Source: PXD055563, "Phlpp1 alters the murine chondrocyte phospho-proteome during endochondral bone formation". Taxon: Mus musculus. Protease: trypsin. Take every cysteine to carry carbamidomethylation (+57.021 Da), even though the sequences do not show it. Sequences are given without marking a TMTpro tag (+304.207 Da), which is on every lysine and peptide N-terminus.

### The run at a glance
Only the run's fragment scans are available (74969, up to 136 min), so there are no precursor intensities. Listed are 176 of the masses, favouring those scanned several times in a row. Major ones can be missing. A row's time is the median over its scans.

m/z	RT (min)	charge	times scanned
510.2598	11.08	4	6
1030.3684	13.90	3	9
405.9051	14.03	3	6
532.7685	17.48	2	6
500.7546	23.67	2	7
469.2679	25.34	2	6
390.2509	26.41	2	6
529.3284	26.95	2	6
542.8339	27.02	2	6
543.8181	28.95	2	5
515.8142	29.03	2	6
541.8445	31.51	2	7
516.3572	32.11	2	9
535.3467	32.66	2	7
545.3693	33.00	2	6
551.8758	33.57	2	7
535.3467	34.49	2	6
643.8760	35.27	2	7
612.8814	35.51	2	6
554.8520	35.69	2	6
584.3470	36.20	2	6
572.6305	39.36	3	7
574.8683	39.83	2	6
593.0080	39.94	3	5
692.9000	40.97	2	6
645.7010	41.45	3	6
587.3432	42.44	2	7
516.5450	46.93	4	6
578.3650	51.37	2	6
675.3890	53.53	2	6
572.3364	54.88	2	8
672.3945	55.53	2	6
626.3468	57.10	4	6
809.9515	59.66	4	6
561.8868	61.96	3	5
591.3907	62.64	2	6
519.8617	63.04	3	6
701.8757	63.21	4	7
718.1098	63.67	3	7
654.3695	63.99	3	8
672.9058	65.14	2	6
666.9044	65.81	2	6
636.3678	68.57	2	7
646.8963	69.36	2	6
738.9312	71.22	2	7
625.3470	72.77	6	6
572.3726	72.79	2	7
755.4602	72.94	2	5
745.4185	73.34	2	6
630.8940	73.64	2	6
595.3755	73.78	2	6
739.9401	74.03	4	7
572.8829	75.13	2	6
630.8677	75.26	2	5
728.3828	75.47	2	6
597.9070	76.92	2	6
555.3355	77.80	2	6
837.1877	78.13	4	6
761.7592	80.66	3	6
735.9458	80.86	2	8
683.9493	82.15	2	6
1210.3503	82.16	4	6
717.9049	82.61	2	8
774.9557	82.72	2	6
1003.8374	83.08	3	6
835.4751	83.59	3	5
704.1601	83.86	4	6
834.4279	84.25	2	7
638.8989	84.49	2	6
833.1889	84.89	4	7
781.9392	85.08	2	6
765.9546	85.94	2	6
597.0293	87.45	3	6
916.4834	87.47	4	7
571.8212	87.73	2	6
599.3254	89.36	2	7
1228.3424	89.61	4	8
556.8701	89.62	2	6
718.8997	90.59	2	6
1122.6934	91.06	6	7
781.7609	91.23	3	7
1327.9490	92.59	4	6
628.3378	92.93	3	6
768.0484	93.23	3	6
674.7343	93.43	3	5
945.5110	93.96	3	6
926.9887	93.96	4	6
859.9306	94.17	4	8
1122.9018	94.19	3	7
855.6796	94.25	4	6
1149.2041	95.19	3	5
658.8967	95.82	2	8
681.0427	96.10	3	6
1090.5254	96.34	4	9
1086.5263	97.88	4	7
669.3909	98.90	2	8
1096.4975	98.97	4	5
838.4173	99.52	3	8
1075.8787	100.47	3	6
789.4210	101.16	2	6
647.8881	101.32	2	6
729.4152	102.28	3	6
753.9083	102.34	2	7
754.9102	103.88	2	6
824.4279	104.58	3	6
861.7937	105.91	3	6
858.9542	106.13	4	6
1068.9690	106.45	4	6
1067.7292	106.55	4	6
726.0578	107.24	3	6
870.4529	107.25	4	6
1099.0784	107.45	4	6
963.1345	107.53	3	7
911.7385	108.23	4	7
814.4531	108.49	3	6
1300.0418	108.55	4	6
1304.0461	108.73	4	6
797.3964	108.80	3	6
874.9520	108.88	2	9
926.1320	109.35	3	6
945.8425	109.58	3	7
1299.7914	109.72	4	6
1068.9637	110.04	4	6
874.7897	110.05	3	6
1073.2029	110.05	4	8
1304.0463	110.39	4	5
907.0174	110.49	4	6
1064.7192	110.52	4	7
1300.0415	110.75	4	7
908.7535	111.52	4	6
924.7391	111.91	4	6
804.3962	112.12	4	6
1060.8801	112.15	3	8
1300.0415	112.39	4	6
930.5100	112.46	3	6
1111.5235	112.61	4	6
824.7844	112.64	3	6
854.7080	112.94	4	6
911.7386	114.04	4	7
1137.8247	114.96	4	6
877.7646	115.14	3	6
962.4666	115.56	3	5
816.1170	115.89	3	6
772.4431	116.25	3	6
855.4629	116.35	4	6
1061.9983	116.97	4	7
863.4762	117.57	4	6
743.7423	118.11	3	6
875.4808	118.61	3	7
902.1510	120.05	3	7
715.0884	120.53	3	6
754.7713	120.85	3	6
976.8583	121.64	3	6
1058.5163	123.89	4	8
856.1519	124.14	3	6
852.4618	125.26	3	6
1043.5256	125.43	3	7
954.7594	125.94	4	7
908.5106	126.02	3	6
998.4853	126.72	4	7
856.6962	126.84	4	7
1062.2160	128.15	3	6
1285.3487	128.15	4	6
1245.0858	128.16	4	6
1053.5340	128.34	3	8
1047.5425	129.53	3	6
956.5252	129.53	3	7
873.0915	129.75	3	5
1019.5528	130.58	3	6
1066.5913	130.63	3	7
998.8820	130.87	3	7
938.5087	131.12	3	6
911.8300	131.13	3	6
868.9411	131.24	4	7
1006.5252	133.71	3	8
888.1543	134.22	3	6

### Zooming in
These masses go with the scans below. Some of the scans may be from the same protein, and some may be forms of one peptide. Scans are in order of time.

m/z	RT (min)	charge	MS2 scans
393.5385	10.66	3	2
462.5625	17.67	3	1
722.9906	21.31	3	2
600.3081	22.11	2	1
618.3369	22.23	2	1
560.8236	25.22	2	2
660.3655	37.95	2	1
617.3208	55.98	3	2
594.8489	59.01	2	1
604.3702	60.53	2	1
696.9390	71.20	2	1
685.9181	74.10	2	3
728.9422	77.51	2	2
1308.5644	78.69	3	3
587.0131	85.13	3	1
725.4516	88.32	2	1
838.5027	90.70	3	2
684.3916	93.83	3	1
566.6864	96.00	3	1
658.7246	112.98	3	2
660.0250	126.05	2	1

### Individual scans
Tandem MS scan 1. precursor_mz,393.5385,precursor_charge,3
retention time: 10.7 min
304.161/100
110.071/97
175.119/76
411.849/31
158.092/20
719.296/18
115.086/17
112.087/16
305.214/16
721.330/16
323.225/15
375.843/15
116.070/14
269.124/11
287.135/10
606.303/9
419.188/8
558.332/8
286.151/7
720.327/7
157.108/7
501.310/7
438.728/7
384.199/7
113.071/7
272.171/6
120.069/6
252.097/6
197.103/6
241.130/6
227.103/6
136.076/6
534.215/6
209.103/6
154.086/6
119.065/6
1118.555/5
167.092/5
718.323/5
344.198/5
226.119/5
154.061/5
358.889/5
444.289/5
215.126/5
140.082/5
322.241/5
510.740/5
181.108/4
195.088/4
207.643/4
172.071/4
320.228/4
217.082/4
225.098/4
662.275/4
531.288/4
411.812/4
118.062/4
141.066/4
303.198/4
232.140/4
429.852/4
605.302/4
Assigned peaks: no assignments
Peptide call: unknown

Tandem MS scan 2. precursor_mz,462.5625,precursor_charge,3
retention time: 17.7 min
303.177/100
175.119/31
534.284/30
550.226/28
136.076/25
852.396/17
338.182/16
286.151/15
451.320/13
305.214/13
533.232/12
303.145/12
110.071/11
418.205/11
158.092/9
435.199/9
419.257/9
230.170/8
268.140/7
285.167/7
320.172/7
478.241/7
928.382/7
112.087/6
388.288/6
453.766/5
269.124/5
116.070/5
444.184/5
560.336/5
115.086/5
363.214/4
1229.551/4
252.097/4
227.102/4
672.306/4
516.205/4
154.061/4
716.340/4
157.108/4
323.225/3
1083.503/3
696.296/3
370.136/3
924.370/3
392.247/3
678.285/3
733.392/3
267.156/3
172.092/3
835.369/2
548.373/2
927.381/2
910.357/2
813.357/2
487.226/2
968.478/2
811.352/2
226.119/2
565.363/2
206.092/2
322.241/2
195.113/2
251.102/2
Assigned peaks: 112.087 -> immonium R-NH3; 136.076 -> immonium Y; 157.108 -> y1-H2O+; 158.092 -> y1-NH3+; 175.119 -> y1+; 285.167 -> y2-H2O+; 286.151 -> y2-NH3+; 303.177 -> y2+; 305.214 -> intact tag; 320.172 -> int. YR; 418.205 -> y3+; 419.257 -> b1+; 435.199 -> int. DYR; 516.205 -> y4-NH3+; 533.232 -> y4+; 534.284 -> b2+; 550.226 -> int. DYRN[Deamidated]; 672.306 -> y5-NH3+; 835.369 -> y6-NH3+; 852.396 -> y6+; 968.478 -> b5+; 1083.503 -> b6+
Peptide call: NDYRN[Deamidated]DQR - 99%

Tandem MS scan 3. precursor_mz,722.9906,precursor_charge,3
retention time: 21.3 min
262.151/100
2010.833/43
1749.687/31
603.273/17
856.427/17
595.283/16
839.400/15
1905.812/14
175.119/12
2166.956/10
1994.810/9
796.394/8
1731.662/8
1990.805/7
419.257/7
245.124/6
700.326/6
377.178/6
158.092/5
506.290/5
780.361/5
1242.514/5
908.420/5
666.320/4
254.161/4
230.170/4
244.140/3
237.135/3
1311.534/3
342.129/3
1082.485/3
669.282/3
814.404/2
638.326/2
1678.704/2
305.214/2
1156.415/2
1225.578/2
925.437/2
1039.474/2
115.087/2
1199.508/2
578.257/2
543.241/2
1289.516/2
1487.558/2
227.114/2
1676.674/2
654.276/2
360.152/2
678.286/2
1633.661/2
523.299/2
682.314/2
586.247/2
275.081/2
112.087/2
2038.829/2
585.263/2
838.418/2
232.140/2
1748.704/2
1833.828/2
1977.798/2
Assigned peaks: 112.087 -> immonium R-NH3; 158.092 -> y1-NH3+; 175.119 -> y1+; 244.140 -> y2-H2O+; 245.124 -> y2-NH3+; 254.161 -> int. PR; 262.151 -> y2+; 275.081 -> int. CN; 305.214 -> intact tag; 342.129 -> int. PED; 360.152 -> y3-NH3+; 377.178 -> y3+; 419.257 -> b1+; 506.290 -> b2+; 585.263 -> y5-H2O+; 586.247 -> y5-NH3+; 595.283 -> int. PRPED; 603.273 -> y5+; 638.326 -> a3+; 666.320 -> b3+; 682.314 -> int. PRPEDS; 780.361 -> b4+; 838.418 -> y7-H2O+; 839.400 -> y7-NH3+; 856.427 -> y7+; 908.420 -> b5+; 1082.485 -> y9-NH3+; 1242.514 -> y10-NH3+; 1311.534 -> b8+; 1748.704 -> y14+; 1905.812 -> b13+; 2166.956 -> p+
Peptide call: NSCNQCNEPRPEDSR - 99%

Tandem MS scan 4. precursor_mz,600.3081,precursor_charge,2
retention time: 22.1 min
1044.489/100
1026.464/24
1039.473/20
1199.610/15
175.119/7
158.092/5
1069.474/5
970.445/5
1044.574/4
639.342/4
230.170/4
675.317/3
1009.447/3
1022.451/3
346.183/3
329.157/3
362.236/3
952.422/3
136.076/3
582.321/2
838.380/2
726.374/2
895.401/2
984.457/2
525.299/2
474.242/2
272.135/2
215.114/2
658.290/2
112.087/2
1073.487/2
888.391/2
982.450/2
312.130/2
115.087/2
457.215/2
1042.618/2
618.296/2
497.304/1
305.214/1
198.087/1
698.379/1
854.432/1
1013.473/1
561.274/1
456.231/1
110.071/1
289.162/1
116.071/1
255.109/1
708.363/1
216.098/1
Assigned peaks: 112.087 -> immonium R-NH3; 136.076 -> immonium Y; 158.092 -> y1-NH3+; 175.119 -> y1+; 215.114 -> y2-NH3+; 272.135 -> y3-NH3+; 289.162 -> y3+; 305.214 -> intact tag; 329.157 -> y4-NH3+; 346.183 -> y4+; 362.236 -> b1+; 457.215 -> y5-NH3+; 474.242 -> y5+; 497.304 -> a2+; 525.299 -> b2+; 561.274 -> y6+; 582.321 -> b3+; 618.296 -> y7+; 639.342 -> b4+; 658.290 -> y8-NH3+; 675.317 -> y8+; 698.379 -> a5+; 708.363 -> b5-H2O+; 726.374 -> b5+; 838.380 -> y9+; 854.432 -> b6+; 1199.610 -> p+
Peptide call: GYGGSQGGGR - 99%

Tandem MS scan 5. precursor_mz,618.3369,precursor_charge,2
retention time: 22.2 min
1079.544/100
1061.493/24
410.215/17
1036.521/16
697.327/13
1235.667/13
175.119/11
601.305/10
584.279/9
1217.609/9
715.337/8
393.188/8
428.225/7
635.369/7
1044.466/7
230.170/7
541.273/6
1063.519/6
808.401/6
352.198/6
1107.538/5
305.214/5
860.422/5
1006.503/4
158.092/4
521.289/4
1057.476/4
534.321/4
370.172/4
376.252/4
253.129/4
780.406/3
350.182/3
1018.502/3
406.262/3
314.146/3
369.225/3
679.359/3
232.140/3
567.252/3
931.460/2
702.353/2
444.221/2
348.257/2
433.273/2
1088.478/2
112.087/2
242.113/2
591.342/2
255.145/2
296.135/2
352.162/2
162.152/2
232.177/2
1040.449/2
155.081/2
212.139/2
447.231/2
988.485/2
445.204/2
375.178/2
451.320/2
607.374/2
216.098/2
Assigned peaks: 112.087 -> immonium R-NH3; 158.092 -> y1-NH3+; 175.119 -> y1+; 232.140 -> y2+; 305.214 -> intact tag; 348.257 -> a1+; 376.252 -> b1+; 433.273 -> b2+; 447.231 -> y4+; 534.321 -> b3+; 584.279 -> y6-NH3+; 601.305 -> y6+; 607.374 -> a4+; 635.369 -> b4+; 702.353 -> y7+; 860.422 -> y9+; 1235.667 -> p+
Peptide call: AGTTPGSQGR - 99%

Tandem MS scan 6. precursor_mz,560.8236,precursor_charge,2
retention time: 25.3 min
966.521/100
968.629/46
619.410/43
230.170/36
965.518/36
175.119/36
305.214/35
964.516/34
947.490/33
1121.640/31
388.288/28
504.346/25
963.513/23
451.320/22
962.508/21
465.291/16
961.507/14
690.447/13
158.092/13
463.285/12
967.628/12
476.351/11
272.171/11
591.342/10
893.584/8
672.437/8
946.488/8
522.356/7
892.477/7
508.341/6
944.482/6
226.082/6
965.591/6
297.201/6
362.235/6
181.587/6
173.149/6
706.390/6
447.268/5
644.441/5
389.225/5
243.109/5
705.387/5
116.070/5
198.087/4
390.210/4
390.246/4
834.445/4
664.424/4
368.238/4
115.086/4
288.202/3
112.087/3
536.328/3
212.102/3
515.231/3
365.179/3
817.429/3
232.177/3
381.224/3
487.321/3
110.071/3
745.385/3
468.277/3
Assigned peaks: 112.087 -> immonium R-NH3; 158.092 -> y1-NH3+; 175.119 -> y1+; 288.202 -> y2+; 305.214 -> intact tag; 362.235 -> b1+; 463.285 -> b2+; 591.342 -> b3+; 705.387 -> b4+
Peptide call: GTQNQLR - 90%

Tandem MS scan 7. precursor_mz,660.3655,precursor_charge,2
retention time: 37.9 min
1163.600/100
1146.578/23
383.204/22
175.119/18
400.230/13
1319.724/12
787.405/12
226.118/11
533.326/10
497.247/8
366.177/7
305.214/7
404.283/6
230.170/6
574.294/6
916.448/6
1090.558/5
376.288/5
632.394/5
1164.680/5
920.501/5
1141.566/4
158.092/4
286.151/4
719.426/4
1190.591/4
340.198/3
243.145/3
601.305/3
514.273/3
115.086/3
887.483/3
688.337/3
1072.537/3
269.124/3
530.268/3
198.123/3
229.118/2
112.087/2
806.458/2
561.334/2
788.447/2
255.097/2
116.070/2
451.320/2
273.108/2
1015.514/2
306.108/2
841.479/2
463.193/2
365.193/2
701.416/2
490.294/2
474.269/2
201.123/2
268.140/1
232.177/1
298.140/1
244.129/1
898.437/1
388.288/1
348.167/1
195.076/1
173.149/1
Assigned peaks: 112.087 -> immonium R-NH3; 158.092 -> y1-NH3+; 175.119 -> y1+; 286.151 -> y2-NH3+; 305.214 -> intact tag; 376.288 -> a1+; 383.204 -> y3-NH3+; 400.230 -> y3+; 404.283 -> b1+; 497.247 -> y4-NH3+; 514.273 -> y4+; 533.326 -> b2+; 601.305 -> y5+; 632.394 -> b3+; 688.337 -> y6+; 701.416 -> b4-H2O+; 719.426 -> b4+; 787.405 -> y7+; 788.447 -> b5-H2O+; 806.458 -> b5+; 898.437 -> y8-H2O+; 916.448 -> y8+; 920.501 -> b6+; 1319.724 -> p+
Peptide call: VEVSSNPQR - 99%

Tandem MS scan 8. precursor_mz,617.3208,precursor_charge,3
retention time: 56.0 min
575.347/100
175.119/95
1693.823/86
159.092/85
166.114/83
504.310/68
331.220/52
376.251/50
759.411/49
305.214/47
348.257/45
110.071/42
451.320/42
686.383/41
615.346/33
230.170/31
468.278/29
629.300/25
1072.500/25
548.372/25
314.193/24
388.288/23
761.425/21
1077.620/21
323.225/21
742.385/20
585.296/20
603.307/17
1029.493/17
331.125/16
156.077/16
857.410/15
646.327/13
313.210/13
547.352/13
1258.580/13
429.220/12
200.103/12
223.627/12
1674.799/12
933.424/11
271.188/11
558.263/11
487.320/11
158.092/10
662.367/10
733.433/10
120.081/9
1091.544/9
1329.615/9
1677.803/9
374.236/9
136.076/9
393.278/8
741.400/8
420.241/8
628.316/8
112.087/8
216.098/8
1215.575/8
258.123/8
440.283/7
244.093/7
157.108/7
Assigned peaks: 112.087 -> immonium R-NH3; 157.108 -> y1-H2O+; 158.092 -> y1-NH3+; 159.092 -> immonium W; 166.114 -> y2++; 175.119 -> y1+; 200.103 -> int. QA; 216.098 -> int. SQ; 223.627 -> y3++; 244.093 -> int. QD; 258.123 -> int. AW; 305.214 -> intact tag; 313.210 -> y2-H2O+; 314.193 -> y2-NH3+; 331.125 -> int. SQD; 331.220 -> y2+; 348.257 -> a1+; 376.251 -> b1+; 429.220 -> y3-NH3+; 504.310 -> b2+; 547.352 -> a3+; 558.263 -> y4-NH3+; 575.347 -> b3+; 628.316 -> y5-H2O+; 629.300 -> y5-NH3+; 646.327 -> y5+; 733.433 -> a4+; 741.400 -> y6-H2O+; 742.385 -> y6-NH3+; 759.411 -> y6+; 761.425 -> b4+; 857.410 -> y7-NH3+; 1072.500 -> y9-NH3+; 1091.544 -> b7+; 1258.580 -> y10-NH3+; 1329.615 -> y11-NH3+
Peptide call: AQAWSQDIAEDRR - 99%

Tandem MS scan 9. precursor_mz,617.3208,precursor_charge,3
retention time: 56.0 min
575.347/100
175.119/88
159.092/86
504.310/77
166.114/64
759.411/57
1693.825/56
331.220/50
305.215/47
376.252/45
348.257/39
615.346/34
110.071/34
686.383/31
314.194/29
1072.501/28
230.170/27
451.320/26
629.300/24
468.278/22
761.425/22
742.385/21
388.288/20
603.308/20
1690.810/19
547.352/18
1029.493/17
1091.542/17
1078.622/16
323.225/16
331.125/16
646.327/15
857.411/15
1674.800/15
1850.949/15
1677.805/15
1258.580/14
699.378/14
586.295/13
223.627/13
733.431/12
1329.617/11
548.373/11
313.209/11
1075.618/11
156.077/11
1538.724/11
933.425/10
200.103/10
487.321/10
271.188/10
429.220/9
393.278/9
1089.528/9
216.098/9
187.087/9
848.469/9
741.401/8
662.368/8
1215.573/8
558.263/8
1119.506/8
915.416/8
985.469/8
The same precursor as scan 8 and at about the same time. Shared peaks include that scan's b4+, b7+, y1+, y2+, y2++, y3++, y5+ and y6+.
Assigned peaks: 159.092 -> immonium W; 166.114 -> y2++; 175.119 -> y1+; 200.103 -> int. QA; 216.098 -> int. SQ; 223.627 -> y3++; 305.215 -> intact tag; 313.209 -> y2-H2O+; 314.194 -> y2-NH3+; 331.125 -> int. SQD; 331.220 -> y2+; 348.257 -> a1+; 376.252 -> b1+; 429.220 -> y3-NH3+; 504.310 -> b2+; 547.352 -> a3+; 558.263 -> y4-NH3+; 575.347 -> b3+; 629.300 -> y5-NH3+; 646.327 -> y5+; 733.431 -> a4+; 741.401 -> y6-H2O+; 742.385 -> y6-NH3+; 759.411 -> y6+; 761.425 -> b4+; 857.411 -> y7-NH3+; 985.469 -> y8-NH3+; 1072.501 -> y9-NH3+; 1089.528 -> y9+; 1091.542 -> b7+; 1258.580 -> y10-NH3+; 1329.617 -> y11-NH3+
Peptide call: AQAWSQDIAEDRR - 99%

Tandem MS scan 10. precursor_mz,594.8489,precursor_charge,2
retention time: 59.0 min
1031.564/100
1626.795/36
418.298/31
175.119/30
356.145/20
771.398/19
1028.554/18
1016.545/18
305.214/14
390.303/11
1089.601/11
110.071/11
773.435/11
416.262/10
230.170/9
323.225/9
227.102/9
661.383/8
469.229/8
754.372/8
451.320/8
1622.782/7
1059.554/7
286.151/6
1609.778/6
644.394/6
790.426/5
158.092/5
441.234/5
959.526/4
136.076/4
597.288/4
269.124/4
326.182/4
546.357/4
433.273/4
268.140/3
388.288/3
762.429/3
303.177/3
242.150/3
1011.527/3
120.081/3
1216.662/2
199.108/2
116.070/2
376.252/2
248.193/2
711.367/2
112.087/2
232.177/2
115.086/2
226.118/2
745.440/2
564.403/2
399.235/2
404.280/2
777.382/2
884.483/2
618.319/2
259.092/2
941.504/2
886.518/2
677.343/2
Assigned peaks: 112.087 -> immonium R-NH3; 158.092 -> y1-NH3+; 175.119 -> y1+; 286.151 -> y2-NH3+; 303.177 -> y2+; 305.214 -> intact tag; 356.145 -> int. PEE; 390.303 -> a1+; 399.235 -> y3-NH3+; 416.262 -> y3+; 418.298 -> b1+; 469.229 -> int. PEEI; 597.288 -> int. PEEIQ; 644.394 -> b3+; 745.440 -> a4+; 754.372 -> y6-NH3+; 771.398 -> y6+; 773.435 -> b4+; 886.518 -> b5+
Peptide call: LPEEIQR - 95%

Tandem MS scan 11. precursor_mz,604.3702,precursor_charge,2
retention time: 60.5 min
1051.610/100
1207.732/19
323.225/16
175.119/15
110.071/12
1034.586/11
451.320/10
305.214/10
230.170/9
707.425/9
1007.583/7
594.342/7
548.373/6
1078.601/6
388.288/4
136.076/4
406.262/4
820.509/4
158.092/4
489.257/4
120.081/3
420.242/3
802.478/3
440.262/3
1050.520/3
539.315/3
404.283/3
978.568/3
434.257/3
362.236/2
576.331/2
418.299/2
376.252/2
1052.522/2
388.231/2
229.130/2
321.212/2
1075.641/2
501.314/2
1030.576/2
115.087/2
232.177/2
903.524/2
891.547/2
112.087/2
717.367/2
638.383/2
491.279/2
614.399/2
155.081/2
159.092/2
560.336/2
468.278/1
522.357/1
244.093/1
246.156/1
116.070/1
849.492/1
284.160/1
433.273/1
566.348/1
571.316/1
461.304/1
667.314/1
Assigned peaks: 112.087 -> immonium R-NH3; 158.092 -> y1-NH3+; 175.119 -> y1+; 229.130 -> y2-NH3+; 246.156 -> y2+; 305.214 -> intact tag; 388.231 -> y4+; 406.262 -> b1+; 501.314 -> y5+; 566.348 -> a3+; 576.331 -> b3-H2O+; 594.342 -> b3+; 614.399 -> y6+; 707.425 -> b4+; 802.478 -> y8+; 820.509 -> b5+; 891.547 -> b6+; 1207.732 -> p+
Peptide call: TSTILAAAR - 99%

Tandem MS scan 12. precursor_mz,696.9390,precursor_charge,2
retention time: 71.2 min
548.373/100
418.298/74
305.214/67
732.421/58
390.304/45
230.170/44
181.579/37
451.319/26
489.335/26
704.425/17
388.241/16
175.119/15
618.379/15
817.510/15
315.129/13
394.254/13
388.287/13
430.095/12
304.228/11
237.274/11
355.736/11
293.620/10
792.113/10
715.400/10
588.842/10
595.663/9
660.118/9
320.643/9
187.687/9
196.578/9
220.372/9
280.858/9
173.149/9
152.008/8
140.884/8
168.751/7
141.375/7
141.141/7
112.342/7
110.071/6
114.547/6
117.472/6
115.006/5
Assigned peaks: 305.214 -> intact tag; 315.129 -> int. AEN; 390.304 -> a1+; 418.298 -> b1+; 451.319 -> y1+; 489.335 -> b2+; 548.373 -> y2+; 618.379 -> b3+; 704.425 -> a4+; 715.400 -> b4-NH3+; 732.421 -> b4+
Peptide call: IAENLPK - 75%

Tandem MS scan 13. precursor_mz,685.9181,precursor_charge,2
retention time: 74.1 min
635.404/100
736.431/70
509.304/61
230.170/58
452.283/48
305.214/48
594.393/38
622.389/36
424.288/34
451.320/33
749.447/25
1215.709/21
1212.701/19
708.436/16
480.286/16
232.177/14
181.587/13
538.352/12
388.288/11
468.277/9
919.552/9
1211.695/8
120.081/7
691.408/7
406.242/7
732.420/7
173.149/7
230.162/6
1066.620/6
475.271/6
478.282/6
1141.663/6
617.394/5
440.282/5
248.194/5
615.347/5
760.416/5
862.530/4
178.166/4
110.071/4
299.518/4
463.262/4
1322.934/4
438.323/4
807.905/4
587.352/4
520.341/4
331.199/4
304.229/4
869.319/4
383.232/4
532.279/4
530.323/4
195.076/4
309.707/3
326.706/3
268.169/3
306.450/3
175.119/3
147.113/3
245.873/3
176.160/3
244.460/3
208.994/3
Assigned peaks: 120.081 -> immonium F; 305.214 -> intact tag; 424.288 -> a1+; 451.320 -> y1+; 452.283 -> b1+; 509.304 -> b2+; 520.341 -> y2-H2O+; 538.352 -> y2+; 594.393 -> a3+; 617.394 -> y3-H2O+; 622.389 -> b3+; 635.404 -> y3+; 708.436 -> a4+; 732.420 -> y4-NH3+; 736.431 -> b4+; 749.447 -> y4+; 862.530 -> y5+; 919.552 -> y6+
Peptide call: FGLNPSK - 99%

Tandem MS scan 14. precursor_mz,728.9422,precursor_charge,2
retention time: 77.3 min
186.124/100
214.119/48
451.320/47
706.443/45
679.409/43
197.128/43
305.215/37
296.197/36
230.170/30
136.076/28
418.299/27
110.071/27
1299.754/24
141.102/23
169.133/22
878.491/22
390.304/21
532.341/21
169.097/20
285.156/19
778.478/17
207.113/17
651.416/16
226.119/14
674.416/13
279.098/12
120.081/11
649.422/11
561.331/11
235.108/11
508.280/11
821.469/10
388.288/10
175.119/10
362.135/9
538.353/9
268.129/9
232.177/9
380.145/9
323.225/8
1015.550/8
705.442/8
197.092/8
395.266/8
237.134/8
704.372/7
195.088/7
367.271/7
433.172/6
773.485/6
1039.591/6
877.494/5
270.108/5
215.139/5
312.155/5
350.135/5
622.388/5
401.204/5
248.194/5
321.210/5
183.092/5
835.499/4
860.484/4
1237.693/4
Assigned peaks: 120.081 -> immonium F; 214.119 -> int. VGG; 305.215 -> intact tag; 390.304 -> a1+; 418.299 -> b1+; 451.320 -> y1+; 532.341 -> b2+; 622.388 -> y3+; 651.416 -> a3+; 679.409 -> b3+; 778.478 -> b4+; 835.499 -> b5+; 1039.591 -> y7+
Peptide call: INFVGGNK - 99%

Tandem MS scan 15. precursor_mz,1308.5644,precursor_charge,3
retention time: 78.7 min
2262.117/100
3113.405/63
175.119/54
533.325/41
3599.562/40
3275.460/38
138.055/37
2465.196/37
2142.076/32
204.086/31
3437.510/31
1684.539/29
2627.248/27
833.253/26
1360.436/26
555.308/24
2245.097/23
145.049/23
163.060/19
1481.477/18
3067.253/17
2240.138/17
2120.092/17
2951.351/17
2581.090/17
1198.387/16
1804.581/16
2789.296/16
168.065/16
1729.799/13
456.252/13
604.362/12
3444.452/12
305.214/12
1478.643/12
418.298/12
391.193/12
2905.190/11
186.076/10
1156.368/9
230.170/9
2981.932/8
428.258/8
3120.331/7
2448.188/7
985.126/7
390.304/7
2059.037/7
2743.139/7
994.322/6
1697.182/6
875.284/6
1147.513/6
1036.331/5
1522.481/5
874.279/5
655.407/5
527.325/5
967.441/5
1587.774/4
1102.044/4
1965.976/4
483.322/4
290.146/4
Assigned peaks: no assignments
Peptide call: not identified

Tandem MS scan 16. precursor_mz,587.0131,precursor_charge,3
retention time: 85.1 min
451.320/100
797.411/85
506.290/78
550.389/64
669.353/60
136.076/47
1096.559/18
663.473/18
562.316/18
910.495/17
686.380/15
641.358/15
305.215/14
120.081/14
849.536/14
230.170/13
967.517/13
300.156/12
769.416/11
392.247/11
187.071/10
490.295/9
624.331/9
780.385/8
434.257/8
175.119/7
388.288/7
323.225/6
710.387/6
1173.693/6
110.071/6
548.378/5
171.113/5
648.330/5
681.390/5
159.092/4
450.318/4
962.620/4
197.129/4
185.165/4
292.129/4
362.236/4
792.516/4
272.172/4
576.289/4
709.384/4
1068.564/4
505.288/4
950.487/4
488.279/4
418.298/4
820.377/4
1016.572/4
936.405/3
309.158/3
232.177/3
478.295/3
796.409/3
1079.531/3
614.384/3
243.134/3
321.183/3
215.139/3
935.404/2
Assigned peaks: 136.076 -> immonium Y; 171.113 -> int. LG; 187.071 -> int. GE; 215.139 -> int. EL-CO; 243.134 -> int. EL; 292.129 -> int. YQ; 300.156 -> int. LGE; 305.215 -> intact tag; 392.247 -> b1+; 451.320 -> y1+; 478.295 -> a2+; 488.279 -> b2-H2O+; 506.290 -> b2+; 550.389 -> y2+; 641.358 -> a3+; 663.473 -> y3+; 669.353 -> b3+; 769.416 -> a4+; 780.385 -> b4-NH3+; 792.516 -> y4+; 797.411 -> b4+; 849.536 -> y5+; 910.495 -> b5+; 950.487 -> b6-NH3+; 962.620 -> y6+; 967.517 -> b6+; 1068.564 -> a7+; 1079.531 -> b7-NH3+; 1096.559 -> b7+
Peptide call: SNYQLGELVK - 99%

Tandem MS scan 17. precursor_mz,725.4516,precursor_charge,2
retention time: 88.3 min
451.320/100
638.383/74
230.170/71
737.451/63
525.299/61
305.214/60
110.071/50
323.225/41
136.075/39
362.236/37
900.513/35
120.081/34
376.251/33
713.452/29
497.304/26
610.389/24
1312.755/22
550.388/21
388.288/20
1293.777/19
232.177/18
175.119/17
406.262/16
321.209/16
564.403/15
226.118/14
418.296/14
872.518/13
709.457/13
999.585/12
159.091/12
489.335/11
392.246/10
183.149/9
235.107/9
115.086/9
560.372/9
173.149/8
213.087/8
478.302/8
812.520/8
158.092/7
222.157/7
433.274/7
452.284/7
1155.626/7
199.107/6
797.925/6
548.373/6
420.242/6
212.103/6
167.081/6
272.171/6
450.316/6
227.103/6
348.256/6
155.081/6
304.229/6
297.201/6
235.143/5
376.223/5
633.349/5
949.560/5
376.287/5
Assigned peaks: 136.075 -> immonium Y; 305.214 -> intact tag; 362.236 -> b1+; 376.223 -> int. YLV; 451.320 -> y1+; 497.304 -> a2+; 525.299 -> b2+; 550.388 -> y2+; 610.389 -> a3+; 638.383 -> b3+; 709.457 -> a4+; 713.452 -> y3+; 737.451 -> b4+; 812.520 -> y4+; 872.518 -> a5+; 900.513 -> b5+; 999.585 -> b6+
Peptide call: GYLVYVK - 99%

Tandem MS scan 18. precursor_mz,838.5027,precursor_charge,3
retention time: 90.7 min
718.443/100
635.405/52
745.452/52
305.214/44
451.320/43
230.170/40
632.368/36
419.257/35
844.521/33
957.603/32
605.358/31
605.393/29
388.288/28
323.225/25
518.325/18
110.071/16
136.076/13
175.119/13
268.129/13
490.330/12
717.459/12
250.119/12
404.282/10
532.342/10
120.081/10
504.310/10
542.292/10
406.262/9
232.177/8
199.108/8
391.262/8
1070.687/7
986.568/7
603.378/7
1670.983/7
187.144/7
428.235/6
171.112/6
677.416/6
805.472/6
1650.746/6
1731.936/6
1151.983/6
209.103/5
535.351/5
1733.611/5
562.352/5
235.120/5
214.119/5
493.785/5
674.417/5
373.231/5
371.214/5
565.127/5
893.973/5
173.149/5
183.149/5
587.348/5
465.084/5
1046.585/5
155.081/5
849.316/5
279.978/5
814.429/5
Assigned peaks: 305.214 -> intact tag; 391.262 -> a1+; 419.257 -> b1+; 451.320 -> y1+; 490.330 -> a2+; 518.325 -> b2+; 632.368 -> b3+; 635.405 -> y3+; 717.459 -> a4+; 745.452 -> b4+; 844.521 -> b5+; 957.603 -> b6+; 1070.687 -> b7+
Peptide call: NVNLVLLCSEKPSK - 99%

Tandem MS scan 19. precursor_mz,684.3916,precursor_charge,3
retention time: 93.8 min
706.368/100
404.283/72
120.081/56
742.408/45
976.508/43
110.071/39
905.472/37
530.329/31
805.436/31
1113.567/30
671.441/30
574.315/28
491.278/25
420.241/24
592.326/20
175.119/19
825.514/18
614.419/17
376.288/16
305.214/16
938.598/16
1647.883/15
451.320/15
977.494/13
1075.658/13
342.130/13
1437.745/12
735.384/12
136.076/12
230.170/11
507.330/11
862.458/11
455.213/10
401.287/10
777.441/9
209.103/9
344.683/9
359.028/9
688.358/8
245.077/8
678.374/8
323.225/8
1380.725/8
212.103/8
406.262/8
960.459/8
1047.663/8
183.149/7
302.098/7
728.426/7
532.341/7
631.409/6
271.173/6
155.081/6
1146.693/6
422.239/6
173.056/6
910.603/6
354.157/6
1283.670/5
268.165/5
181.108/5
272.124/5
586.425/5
Assigned peaks: 110.071 -> immonium H; 136.076 -> immonium Y; 155.081 -> int. GP; 175.119 -> y1+; 181.108 -> int. HA-CO; 209.103 -> int. HA; 212.103 -> int. GPG; 245.077 -> int. DE; 268.165 -> int. PLG; 271.173 -> y2-NH3+; 305.214 -> intact tag; 342.130 -> int. PDE; 376.288 -> a1+; 401.287 -> y3+; 404.283 -> b1+; 422.239 -> int. PLGPG; 455.213 -> int. PDEL; 530.329 -> y4+; 586.425 -> a3+; 614.419 -> b3+; 671.441 -> b4+; 742.408 -> y6+; 825.514 -> b6+; 905.472 -> y7+; 910.603 -> a7+; 938.598 -> b7+; 976.508 -> y8+; 1047.663 -> a8+; 1075.658 -> b8+; 1113.567 -> y9+; 1146.693 -> b9+; 1283.670 -> y11+; 1380.725 -> y12+; 1437.745 -> y13+; 1647.883 -> y15+
Peptide call: VPLGPGLHAYPDELIR - 99%

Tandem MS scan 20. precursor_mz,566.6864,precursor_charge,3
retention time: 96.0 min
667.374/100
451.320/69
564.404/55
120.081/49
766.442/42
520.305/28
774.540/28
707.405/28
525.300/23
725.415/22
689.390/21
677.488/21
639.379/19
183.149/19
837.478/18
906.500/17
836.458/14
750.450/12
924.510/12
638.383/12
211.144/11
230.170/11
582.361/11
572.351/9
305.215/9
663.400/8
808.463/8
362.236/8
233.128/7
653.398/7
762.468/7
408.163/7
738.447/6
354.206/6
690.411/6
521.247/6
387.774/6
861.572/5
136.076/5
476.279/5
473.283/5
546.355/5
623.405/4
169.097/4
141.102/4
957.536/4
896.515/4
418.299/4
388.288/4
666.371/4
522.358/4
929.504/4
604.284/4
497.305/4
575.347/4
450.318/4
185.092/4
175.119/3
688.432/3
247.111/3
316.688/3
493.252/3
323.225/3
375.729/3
Assigned peaks: 120.081 -> immonium F; 183.149 -> int. PL-CO; 185.092 -> int. SP; 211.144 -> int. PL; 305.215 -> intact tag; 362.236 -> b1+; 387.774 -> y4++; 451.320 -> y1+; 520.305 -> b3+; 564.404 -> y2+; 639.379 -> a4+; 667.374 -> b4+; 677.488 -> y3+; 738.447 -> a5+; 766.442 -> b5+; 774.540 -> y4+; 837.478 -> b6+; 861.572 -> y5+; 896.515 -> a7+; 906.500 -> b7-H2O+; 924.510 -> b7+
Peptide call: GTGFVASPLLK - 99%

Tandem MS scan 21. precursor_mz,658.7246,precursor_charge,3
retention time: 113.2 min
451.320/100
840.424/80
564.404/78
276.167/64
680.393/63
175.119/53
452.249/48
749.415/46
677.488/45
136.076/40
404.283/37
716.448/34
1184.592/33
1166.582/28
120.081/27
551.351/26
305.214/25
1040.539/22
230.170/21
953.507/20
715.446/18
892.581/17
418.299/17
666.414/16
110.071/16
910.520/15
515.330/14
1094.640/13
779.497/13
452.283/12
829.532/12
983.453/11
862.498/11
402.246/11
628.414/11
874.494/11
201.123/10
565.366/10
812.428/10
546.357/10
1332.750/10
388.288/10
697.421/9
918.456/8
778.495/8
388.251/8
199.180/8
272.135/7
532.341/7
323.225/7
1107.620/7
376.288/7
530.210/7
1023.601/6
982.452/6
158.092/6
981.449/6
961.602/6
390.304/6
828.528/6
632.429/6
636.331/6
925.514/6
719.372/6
Assigned peaks: 120.081 -> immonium F; 201.123 -> int. IS; 305.214 -> intact tag; 376.288 -> a1+; 404.283 -> b1+; 451.320 -> y1+; 551.351 -> b2+; 564.404 -> y2+; 677.488 -> y3+; 680.393 -> b3+; 812.428 -> a4+; 840.424 -> b4+; 925.514 -> a5+; 953.507 -> b5+; 1040.539 -> b6+; 1166.582 -> b8-H2O+; 1184.592 -> b8+
Peptide call: VFECISSGIILK - 99%

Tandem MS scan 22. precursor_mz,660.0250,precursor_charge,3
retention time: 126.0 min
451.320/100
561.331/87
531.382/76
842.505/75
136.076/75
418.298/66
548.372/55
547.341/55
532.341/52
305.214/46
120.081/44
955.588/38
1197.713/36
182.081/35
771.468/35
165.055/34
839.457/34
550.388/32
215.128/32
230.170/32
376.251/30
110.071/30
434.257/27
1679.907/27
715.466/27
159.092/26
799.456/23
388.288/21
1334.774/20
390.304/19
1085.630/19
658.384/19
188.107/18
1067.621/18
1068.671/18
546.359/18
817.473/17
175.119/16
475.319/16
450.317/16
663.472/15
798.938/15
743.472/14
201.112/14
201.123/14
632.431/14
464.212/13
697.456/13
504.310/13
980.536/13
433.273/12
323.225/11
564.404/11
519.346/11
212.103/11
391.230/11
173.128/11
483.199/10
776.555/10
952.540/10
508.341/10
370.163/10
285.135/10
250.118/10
Assigned peaks: 110.071 -> immonium H; 120.081 -> immonium F; 136.076 -> immonium Y; 182.081 -> y1+; 305.214 -> intact tag; 376.251 -> b1+; 504.310 -> b2+; 561.331 -> b3+; 658.384 -> b4+; 743.472 -> a5+; 771.468 -> b5+; 798.938 -> b12++; 842.505 -> b6+; 955.588 -> b7+; 1068.671 -> b8+; 1197.713 -> b9+; 1334.774 -> b10+; 1679.907 -> b13-H2O+
Peptide call: AQGPLAILEHFDTVY - 99%

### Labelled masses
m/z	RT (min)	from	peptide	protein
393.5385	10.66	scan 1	not assigned	-
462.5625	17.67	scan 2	NDYRN[Deamidated]DQR	Taf15
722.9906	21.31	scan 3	NSCNQCNEPRPEDSR	Taf15
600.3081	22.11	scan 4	GYGGSQGGGR	Taf15
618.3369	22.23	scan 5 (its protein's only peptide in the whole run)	AGTTPGSQGR	Srfbp1 (rests on one peptide)
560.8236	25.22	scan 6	GTQNQLR	Zfr
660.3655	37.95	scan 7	VEVSSNPQR	Cul7
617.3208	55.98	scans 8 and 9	AQAWSQDIAEDRR	Cul7
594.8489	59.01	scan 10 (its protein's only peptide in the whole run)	LPEEIQR	Man1a1 (rests on one peptide)
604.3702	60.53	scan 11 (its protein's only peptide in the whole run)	TSTILAAAR	Rfc4 (rests on one peptide)
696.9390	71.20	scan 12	IAENLPK (uncertain)	Zfr, if the peptide is right
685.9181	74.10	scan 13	FGLNPSK	Mcm5
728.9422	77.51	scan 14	INFVGGNK	Zfr
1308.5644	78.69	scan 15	not assigned	-
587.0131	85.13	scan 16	SNYQLGELVK	Xpo7
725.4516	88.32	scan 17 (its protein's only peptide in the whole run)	GYLVYVK	Osmr (rests on one peptide)
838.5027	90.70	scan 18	NVNLVLLCSEKPSK	Zfr
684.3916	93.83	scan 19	VPLGPGLHAYPDELIR	Cul7
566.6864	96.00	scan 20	GTGFVASPLLK	Arsb
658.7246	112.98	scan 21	VFECISSGIILK	Zfr
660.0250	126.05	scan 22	AQGPLAILEHFDTVY	Ncapd2

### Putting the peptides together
- Scans 2, 3 and 4: 3 peptides of TAF15 RNA polymerase II, TATA box binding protein (TBP)-associated factor (Taf15, Q8BQ46). These scans cover residues 174-183, 372-386 and 546-553 of its 557 residues.
- Scans 6, 14, 18 and 21: 4 peptides of Zinc finger RNA-binding protein (Zfr, O88532). These scans cover residues 377-383, 502-509, 805-818 and 971-982 of its 1074 residues. Scan 12 may belong here too.
- Scans 7, 8, 9 and 19: 3 peptides of Cullin-7 (Cul7, Q8VE73). These scans cover residues 12-27, 823-831 and 972-984 of its 1689 residues.